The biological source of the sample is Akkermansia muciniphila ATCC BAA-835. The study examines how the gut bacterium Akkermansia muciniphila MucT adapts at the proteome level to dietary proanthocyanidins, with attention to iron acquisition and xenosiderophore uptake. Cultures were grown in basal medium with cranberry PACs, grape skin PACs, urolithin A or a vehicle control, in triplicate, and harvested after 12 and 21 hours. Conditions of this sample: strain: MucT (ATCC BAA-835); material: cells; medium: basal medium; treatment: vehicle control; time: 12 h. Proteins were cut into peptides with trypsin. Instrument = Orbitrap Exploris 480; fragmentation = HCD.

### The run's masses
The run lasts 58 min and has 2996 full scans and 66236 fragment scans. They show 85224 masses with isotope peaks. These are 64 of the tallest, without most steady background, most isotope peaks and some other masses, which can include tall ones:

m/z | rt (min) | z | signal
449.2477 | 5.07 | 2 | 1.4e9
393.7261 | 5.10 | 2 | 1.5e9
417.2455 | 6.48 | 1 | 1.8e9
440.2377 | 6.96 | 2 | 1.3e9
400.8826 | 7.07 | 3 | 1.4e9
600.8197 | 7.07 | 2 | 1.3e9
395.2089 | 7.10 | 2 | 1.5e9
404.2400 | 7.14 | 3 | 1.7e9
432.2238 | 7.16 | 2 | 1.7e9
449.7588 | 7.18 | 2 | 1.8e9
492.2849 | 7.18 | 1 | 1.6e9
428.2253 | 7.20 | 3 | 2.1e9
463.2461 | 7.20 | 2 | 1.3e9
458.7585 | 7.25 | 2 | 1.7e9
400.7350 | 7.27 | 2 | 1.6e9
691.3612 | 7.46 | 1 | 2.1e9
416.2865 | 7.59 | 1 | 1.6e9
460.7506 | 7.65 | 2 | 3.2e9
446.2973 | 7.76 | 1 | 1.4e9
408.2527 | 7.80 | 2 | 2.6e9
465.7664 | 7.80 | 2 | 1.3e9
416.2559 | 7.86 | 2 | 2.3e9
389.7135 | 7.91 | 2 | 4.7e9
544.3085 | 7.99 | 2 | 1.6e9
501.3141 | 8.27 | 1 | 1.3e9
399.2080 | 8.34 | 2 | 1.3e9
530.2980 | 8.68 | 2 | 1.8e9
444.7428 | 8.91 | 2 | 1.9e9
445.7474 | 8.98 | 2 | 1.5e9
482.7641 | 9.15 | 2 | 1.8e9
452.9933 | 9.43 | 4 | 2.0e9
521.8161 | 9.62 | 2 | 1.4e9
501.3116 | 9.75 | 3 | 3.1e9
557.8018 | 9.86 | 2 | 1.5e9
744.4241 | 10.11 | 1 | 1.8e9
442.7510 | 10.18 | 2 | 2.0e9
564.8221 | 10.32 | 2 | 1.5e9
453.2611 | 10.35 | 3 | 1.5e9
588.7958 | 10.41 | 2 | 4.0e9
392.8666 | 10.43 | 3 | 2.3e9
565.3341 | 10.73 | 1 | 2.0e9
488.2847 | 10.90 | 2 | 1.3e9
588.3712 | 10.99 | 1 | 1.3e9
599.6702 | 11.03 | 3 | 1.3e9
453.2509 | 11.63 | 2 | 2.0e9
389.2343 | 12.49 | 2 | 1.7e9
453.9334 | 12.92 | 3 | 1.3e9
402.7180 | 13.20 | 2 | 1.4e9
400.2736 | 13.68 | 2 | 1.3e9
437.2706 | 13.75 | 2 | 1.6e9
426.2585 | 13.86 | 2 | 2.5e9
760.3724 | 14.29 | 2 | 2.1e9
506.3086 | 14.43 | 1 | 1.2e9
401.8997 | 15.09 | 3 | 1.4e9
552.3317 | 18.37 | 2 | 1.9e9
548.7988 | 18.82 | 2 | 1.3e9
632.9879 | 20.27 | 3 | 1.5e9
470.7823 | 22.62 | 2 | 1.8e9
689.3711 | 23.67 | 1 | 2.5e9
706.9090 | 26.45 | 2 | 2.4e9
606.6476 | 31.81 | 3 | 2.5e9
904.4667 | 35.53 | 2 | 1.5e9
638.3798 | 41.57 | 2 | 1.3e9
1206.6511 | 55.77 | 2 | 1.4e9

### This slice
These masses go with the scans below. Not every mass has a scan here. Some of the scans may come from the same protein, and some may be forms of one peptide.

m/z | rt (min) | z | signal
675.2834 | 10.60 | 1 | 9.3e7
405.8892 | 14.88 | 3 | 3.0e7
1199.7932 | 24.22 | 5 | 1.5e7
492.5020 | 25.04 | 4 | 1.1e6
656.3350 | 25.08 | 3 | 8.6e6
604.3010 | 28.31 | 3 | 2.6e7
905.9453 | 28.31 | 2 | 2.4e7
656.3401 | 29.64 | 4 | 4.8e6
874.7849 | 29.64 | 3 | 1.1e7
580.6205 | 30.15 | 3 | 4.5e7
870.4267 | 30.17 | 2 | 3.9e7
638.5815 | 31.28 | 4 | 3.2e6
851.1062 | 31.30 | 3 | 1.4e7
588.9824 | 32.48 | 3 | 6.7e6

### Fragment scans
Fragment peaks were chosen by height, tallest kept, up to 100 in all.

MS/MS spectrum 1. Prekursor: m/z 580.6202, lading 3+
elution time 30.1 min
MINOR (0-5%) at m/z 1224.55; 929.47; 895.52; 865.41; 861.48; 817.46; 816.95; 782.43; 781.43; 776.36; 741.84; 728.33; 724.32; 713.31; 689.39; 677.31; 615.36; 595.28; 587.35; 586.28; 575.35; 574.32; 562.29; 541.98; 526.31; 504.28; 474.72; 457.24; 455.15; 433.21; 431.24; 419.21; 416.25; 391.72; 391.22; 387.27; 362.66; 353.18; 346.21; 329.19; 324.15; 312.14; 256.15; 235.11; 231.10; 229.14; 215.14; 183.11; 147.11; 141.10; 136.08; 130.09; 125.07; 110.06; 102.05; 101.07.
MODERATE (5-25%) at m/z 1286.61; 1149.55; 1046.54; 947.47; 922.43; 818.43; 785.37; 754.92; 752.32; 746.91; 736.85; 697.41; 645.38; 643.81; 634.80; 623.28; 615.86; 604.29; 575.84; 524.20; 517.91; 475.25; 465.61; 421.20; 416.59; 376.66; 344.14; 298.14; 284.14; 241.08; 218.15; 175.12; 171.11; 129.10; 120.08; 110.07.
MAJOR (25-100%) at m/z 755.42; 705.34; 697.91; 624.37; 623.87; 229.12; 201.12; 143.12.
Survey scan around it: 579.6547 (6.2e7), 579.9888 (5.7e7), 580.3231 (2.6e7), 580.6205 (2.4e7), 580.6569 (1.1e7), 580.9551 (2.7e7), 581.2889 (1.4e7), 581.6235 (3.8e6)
Possible peptides:
1) GLPWHCVELTEEQAK: near certain, 99%
Interpreted peaks: imm. Q 101.07; imm. E 102.05; imm. H 110.07; y1-H2O 129.10; y1-NH3 130.09; a2 143.12; y1 147.11; b2 171.11; y2-NH3 201.12; y2 218.15; y3-NH3 329.19; y3 346.21; y6^2 353.18; internal-PWH 421.20; y4-H2O 457.24; y4 475.25; internal-PWHC 524.20; y5-H2O 586.28; y5 604.29; internal-PWHCV 623.28; y11-H2O^2 634.80; y11^2 643.81; y6 705.34; y12-NH3^2 728.33; y12^2 736.85; internal-PWHCVE 752.32; y13-H2O^2 776.36; y13^2 785.37; y7 818.43; b8 922.43; y8 947.47; y9 1046.54; y10 1149.55; y11 1286.61
Another precursor seems to contribute: DLDFPVRIHGAEIVR [z=3] - y1 175.12; b2 229.12; b3 344.14; y3 387.27; y5 587.35; y7 781.43

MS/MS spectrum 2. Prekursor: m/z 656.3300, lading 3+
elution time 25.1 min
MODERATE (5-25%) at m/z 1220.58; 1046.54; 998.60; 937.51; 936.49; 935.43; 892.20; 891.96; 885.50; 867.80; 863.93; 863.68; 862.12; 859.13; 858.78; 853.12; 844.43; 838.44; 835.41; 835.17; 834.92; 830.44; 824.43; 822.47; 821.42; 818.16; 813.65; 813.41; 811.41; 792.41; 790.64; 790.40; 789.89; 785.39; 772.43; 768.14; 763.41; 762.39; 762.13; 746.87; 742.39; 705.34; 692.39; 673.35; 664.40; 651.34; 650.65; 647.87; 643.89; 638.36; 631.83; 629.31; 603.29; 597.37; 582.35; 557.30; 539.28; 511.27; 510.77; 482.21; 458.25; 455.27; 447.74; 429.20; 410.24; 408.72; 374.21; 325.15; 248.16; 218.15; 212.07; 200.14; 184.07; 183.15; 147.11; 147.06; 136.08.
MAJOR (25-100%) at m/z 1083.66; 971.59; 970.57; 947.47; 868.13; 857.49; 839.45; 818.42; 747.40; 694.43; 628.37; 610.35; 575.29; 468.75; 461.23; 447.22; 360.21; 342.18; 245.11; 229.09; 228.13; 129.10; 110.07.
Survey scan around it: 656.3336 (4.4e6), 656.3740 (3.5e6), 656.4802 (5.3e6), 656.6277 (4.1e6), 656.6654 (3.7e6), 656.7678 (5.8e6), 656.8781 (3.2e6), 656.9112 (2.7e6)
Relative to scan 1, the neutral mass is about 227.13 Da heavier. Shared peaks include scan 1's y1, y2, y6, y7, y8 and y9.
Possible peptides:
1) RGLPWHC[Propionamide]VELTEEQAK: very likely, 90%
Interpreted peaks: imm. H 110.07; y1-H2O 129.10; y1 147.11; y2-H2O 200.14; y2 218.15; b6^2 374.21; b7^2 461.23; b8^2 510.77; b8^2+i 511.27; b9^2 575.29; a5 582.35; b5 610.35; b10^2 631.83; p-NH3^3 650.65; y6 705.34; b12^2 746.87; b6 747.40; y7 818.42; y8 947.47; y9 1046.54; y10 1220.58

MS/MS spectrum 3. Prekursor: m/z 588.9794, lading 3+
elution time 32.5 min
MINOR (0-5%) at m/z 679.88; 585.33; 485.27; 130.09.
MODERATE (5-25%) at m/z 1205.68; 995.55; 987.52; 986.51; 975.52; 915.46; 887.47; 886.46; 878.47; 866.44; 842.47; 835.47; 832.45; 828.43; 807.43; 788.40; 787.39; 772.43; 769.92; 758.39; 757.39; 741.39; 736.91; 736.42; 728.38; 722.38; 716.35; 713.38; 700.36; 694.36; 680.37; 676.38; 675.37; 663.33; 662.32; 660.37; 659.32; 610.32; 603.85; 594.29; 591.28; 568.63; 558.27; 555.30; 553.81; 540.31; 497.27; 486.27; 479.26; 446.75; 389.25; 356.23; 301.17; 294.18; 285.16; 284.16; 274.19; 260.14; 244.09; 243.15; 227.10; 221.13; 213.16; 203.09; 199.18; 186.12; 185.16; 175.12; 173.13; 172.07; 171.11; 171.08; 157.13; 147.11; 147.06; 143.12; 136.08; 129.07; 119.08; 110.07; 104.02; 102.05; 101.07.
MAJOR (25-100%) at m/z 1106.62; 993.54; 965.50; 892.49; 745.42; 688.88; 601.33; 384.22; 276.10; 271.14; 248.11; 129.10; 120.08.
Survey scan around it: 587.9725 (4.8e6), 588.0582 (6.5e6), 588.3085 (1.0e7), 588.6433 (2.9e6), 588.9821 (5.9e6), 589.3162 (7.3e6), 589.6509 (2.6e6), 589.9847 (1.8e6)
Possible peptides:
1) TC[Propionamide]IGNVITGIKDGQFK: very likely, 90%
Interpreted peaks: imm. Q 101.07; imm. F 120.08; y1-H2O 129.10; y1-NH3 130.09; internal-IG-CO 143.12; y1 147.11; internal-IG 171.11; internal-GN 172.07; internal-VI-CO 185.16; internal-VI 213.16; a2 248.11; internal-GNV 271.14; b2 276.10; internal-IGN 285.16; y2 294.18; internal-IGNV 384.22; y8^2 446.75; y4 479.26; y9^2 497.27; y10^2 553.81; y15^3 555.30; y5 594.29; b6 659.32; y12^2 660.37; y13-H2O^2 679.88; y13-NH3^2 680.37; y13^2 688.88; y6 722.38; y14-H2O^2 736.42; y14-NH3^2 736.91; y14^2 745.42; y15^2 832.45; y7 835.47; y8 892.49; y9-H2O 975.52; y9 993.54; y10 1106.62; y11 1205.68

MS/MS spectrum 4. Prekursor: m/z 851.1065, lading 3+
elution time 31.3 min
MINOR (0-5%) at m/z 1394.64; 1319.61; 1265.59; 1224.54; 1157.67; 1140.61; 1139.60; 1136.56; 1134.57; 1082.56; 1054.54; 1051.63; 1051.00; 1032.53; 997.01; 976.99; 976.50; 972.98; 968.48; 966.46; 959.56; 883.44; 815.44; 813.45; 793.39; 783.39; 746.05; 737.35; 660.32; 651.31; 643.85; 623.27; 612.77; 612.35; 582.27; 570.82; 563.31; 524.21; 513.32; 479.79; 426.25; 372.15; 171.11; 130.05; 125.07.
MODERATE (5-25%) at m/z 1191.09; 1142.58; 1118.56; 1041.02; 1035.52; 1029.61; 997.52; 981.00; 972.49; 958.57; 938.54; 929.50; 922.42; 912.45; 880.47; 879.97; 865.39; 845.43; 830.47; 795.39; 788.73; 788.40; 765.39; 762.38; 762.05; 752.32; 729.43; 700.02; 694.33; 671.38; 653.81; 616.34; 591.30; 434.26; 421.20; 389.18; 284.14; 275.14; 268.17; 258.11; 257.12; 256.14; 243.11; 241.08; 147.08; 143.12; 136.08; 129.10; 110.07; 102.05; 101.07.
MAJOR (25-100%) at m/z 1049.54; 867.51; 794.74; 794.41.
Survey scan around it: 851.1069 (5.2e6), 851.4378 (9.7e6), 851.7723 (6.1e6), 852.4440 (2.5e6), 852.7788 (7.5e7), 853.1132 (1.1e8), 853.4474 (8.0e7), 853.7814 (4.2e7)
Against scan 1, this peptide measures about 811.46 Da heavier. Shared peaks include that scan's b2 and b8. Moved by the same mass, divided by the ion's charge: scan 1's y1 to 958.57 (y8 here), y2 to 1029.61 (y9 here), y3 to 1157.67 (y10 here), y11^2 to 1049.54 (y18^2 here), y12^2 to 1142.58 (y19^2 here).
Possible peptides:
1) GLPWHCVELTEEQAKTLKVNQQ: near certain, 99%
Interpreted peaks: imm. Q 101.07; imm. E 102.05; imm. H 110.07; y1-NH3 130.05; a2 143.12; y1 147.08; b2 171.11; y2-NH3 258.11; b3 268.17; y2 275.14; y3-NH3 372.15; y3 389.18; internal-PWH 421.20; y8^2 479.79; internal-PWHC 524.21; a5 563.31; y10-NH3^2 570.82; b5 591.30; y5 616.34; internal-PWHCV 623.27; y11^2 643.85; y6 729.43; internal-PWHCVE 752.32; y19^3 762.05; y19^3+i 762.38; a7 765.39; b7 793.39; y20^3 794.41; y20^3+i 794.74; y7-NH3 813.45; y14^2 815.44; y7 830.47; p-NH3^3 845.43; y15^2 879.97; y15^2+i 880.47; b8 922.42; y16^2 929.50; y8 958.57; b17^2 968.48; y17-NH3^2 972.49; y17^2 981.00; y9 1029.61; b18^2 1032.53; b9 1035.52; y18-NH3^2 1041.02; y18^2 1049.54; b10-H2O 1118.56; b10 1136.56; y19^2 1142.58; y10 1157.67; y20^2 1191.09; b11 1265.59; b12 1394.64

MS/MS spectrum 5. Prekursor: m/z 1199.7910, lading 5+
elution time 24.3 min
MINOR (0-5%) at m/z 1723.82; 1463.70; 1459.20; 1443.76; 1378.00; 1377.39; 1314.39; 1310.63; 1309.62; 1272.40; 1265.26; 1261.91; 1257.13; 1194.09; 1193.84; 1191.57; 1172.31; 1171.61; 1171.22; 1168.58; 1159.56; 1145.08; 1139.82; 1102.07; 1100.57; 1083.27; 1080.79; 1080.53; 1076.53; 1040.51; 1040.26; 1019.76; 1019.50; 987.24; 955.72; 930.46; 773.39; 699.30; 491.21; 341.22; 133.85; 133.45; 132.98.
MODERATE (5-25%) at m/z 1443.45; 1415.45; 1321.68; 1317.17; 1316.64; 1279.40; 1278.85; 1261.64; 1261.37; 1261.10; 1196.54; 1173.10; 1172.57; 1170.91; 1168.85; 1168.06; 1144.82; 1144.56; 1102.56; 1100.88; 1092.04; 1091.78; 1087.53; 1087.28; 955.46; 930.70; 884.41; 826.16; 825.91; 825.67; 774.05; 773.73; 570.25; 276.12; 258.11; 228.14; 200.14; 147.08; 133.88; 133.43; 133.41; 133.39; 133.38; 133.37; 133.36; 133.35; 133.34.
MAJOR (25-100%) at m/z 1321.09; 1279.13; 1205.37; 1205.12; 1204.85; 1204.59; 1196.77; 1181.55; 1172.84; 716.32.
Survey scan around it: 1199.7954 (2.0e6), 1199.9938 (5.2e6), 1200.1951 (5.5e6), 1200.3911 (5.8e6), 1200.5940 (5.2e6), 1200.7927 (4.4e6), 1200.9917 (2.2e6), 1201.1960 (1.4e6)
Possible peptides: not identified

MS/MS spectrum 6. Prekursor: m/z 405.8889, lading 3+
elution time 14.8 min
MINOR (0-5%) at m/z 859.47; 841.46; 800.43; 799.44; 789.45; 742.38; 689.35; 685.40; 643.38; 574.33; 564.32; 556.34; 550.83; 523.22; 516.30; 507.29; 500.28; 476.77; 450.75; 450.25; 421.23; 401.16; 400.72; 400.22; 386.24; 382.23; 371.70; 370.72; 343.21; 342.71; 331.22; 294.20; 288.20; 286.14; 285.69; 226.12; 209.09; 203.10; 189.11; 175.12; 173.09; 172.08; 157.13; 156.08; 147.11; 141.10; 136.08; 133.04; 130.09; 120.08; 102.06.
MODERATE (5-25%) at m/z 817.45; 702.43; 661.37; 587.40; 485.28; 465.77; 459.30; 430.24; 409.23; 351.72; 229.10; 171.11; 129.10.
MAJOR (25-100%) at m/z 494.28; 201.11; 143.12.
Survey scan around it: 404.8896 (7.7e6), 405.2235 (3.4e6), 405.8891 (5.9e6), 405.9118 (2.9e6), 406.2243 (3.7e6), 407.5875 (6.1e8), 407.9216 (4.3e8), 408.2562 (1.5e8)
Possible peptides: none found

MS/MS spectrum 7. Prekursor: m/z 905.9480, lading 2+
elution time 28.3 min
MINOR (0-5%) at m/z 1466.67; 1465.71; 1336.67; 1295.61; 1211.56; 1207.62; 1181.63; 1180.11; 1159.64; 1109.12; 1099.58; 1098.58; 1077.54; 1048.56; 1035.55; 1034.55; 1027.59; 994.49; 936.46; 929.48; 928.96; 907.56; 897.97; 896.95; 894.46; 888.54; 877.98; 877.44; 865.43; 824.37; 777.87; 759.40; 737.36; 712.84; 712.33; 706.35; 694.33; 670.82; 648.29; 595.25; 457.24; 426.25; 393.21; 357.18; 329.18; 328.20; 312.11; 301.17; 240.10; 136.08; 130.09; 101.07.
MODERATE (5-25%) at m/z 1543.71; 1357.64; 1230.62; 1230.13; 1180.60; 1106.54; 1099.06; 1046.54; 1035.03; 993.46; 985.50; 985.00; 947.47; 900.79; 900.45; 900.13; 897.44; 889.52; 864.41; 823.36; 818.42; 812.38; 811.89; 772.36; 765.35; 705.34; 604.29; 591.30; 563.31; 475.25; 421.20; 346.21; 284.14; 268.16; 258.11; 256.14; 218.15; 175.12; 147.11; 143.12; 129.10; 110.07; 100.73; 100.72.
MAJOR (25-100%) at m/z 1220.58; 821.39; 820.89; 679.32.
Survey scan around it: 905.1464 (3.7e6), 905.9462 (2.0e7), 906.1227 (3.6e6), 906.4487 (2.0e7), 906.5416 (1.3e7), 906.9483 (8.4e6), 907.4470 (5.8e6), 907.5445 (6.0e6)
Compared with scan 1, the neutral mass is about 71.04 Da heavier. The peaks in common include scan 1's y2, y3, y4, y5, y6, y7, y8 and y9. Moved by the same mass, divided by the ion's charge: scan 1's b8 to 993.46, y10 to 1220.58, y11 to 1357.64, y11^2 to 679.32, y12^2 to 772.36.
Possible peptides:
1) GLPWHC[Propionamide]VELTEEQAK: very likely, 90%
Interpreted peaks: imm. Q 101.07; imm. H 110.07; y1-H2O 129.10; y1-NH3 130.09; a2 143.12; y1 147.11; y2 218.15; internal-PW-CO 256.14; internal-EQ 258.11; b3 268.16; internal-PW 284.14; internal-HC[Propionamide] 312.11; y3-NH3 329.18; y3 346.21; internal-PWH 421.20; y4-H2O 457.24; y4 475.25; a5 563.31; b5 591.30; y5 604.29; y11^2 679.32; y6 705.34; b6 765.35; y12^2 772.36; y13-H2O^2 811.89; y13-NH3^2 812.38; y7 818.42; y13^2 820.89; y13^2+i 821.39; internal-PWHC[Propionamide]VE 823.36; b14-NH3^2 824.37; b7 864.41; y8 947.47; b8 993.46; y9 1046.54; b9 1106.54; y10 1220.58; y11 1357.64; y12 1543.71

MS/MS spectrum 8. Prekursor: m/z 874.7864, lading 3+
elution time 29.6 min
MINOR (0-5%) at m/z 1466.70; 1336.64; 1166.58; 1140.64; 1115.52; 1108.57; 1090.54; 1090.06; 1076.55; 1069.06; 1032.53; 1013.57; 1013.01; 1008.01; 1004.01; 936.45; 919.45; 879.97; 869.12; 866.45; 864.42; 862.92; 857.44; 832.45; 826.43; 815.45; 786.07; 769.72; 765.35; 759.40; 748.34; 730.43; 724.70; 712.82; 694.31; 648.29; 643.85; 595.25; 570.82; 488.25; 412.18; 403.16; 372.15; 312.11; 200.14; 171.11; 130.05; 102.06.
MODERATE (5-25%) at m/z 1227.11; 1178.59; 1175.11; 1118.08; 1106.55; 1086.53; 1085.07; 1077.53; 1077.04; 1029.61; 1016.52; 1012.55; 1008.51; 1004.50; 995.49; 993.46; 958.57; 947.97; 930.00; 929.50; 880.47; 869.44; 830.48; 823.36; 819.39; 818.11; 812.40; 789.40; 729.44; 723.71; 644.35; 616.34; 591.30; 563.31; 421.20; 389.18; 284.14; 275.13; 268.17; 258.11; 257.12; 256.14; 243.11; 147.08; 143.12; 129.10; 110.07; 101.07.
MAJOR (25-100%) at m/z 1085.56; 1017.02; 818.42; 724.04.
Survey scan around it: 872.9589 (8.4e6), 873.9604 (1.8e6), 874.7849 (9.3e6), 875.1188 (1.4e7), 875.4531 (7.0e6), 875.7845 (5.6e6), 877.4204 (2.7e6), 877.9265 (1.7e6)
Relative to scan 4, this peptide measures about 71.04 Da heavier. The peaks in common include scan 4's y6, y7, y8, y9, y11^2, y14^2, y15^2 and y16^2. Moved by the same mass, divided by the ion's charge: scan 4's b7 to 864.42, b8 to 993.46, b9 to 1106.55, b11 to 1336.64, b17^2 to 1004.01.
Possible peptides:
1) GLPWHC[Propionamide]VELTEEQAKTLKVNQQ: very likely, 90%
Interpreted peaks: imm. Q 101.07; imm. E 102.06; imm. H 110.07; y1-NH3 130.05; a2 143.12; y1 147.08; b2 171.11; y2-H2O 257.12; y2-NH3 258.11; b3 268.17; y2 275.13; y3-NH3 372.15; y3 389.18; internal-C[Propionamide]VE 403.16; internal-PWH 421.20; y4 488.25; a5 563.31; y10-NH3^2 570.82; b5 591.30; internal-PWHC[Propionamide] 595.25; y5 616.34; y11^2 643.85; y11^2+i 644.35; internal-PWHC[Propionamide]V 694.31; y6 729.44; b6 765.35; y14^2 815.45; internal-PWHC[Propionamide]VE 823.36; y7 830.48; b7 864.42; p-NH3^3 869.12; y15^2 879.97; y16^2 929.50; y16^2+i 930.00; y8 958.57; b8 993.46; b17-NH3^2 995.49; b17^2 1004.01; b17^2+i 1004.50; y17-NH3^2 1008.01; y17-NH3^2+i 1008.51; y17^2 1016.52; y9 1029.61; y18-NH3^2 1076.55; b9 1106.55; b19-H2O^2 1108.57; y10-NH3 1140.64; b11 1336.64

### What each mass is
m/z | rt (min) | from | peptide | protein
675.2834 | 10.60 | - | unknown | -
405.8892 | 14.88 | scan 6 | unknown | -
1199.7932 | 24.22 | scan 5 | unknown | -
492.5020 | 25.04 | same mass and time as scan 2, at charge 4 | RGLPWHC[Propionamide]VELTEEQAK | Saccharopine dehydrogenase (B2ULU8)
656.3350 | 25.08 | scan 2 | RGLPWHC[Propionamide]VELTEEQAK | Saccharopine dehydrogenase (B2ULU8)
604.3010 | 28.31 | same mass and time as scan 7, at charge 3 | GLPWHC[Propionamide]VELTEEQAK | Saccharopine dehydrogenase (B2ULU8)
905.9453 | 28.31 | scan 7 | GLPWHC[Propionamide]VELTEEQAK | Saccharopine dehydrogenase (B2ULU8)
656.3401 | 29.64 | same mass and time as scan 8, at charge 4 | GLPWHC[Propionamide]VELTEEQAKTLKVNQQ | Saccharopine dehydrogenase (B2ULU8)
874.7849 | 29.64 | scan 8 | GLPWHC[Propionamide]VELTEEQAKTLKVNQQ | Saccharopine dehydrogenase (B2ULU8)
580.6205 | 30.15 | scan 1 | GLPWHCVELTEEQAK | Saccharopine dehydrogenase (B2ULU8)
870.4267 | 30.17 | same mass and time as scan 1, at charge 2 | GLPWHCVELTEEQAK | Saccharopine dehydrogenase (B2ULU8)
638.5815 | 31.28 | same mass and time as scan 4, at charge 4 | GLPWHCVELTEEQAKTLKVNQQ | Saccharopine dehydrogenase (B2ULU8)
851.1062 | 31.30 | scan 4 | GLPWHCVELTEEQAKTLKVNQQ | Saccharopine dehydrogenase (B2ULU8)
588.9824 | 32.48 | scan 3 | TC[Propionamide]IGNVITGIKDGQFK | Saccharopine dehydrogenase (B2ULU8)

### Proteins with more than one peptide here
- Scans 1, 2, 3, 4, 7 and 8: 4 peptides of Saccharopine dehydrogenase (Amuc_0148, B2ULU8). These scans cover residues 307-322 and 387-409 of its 409 residues.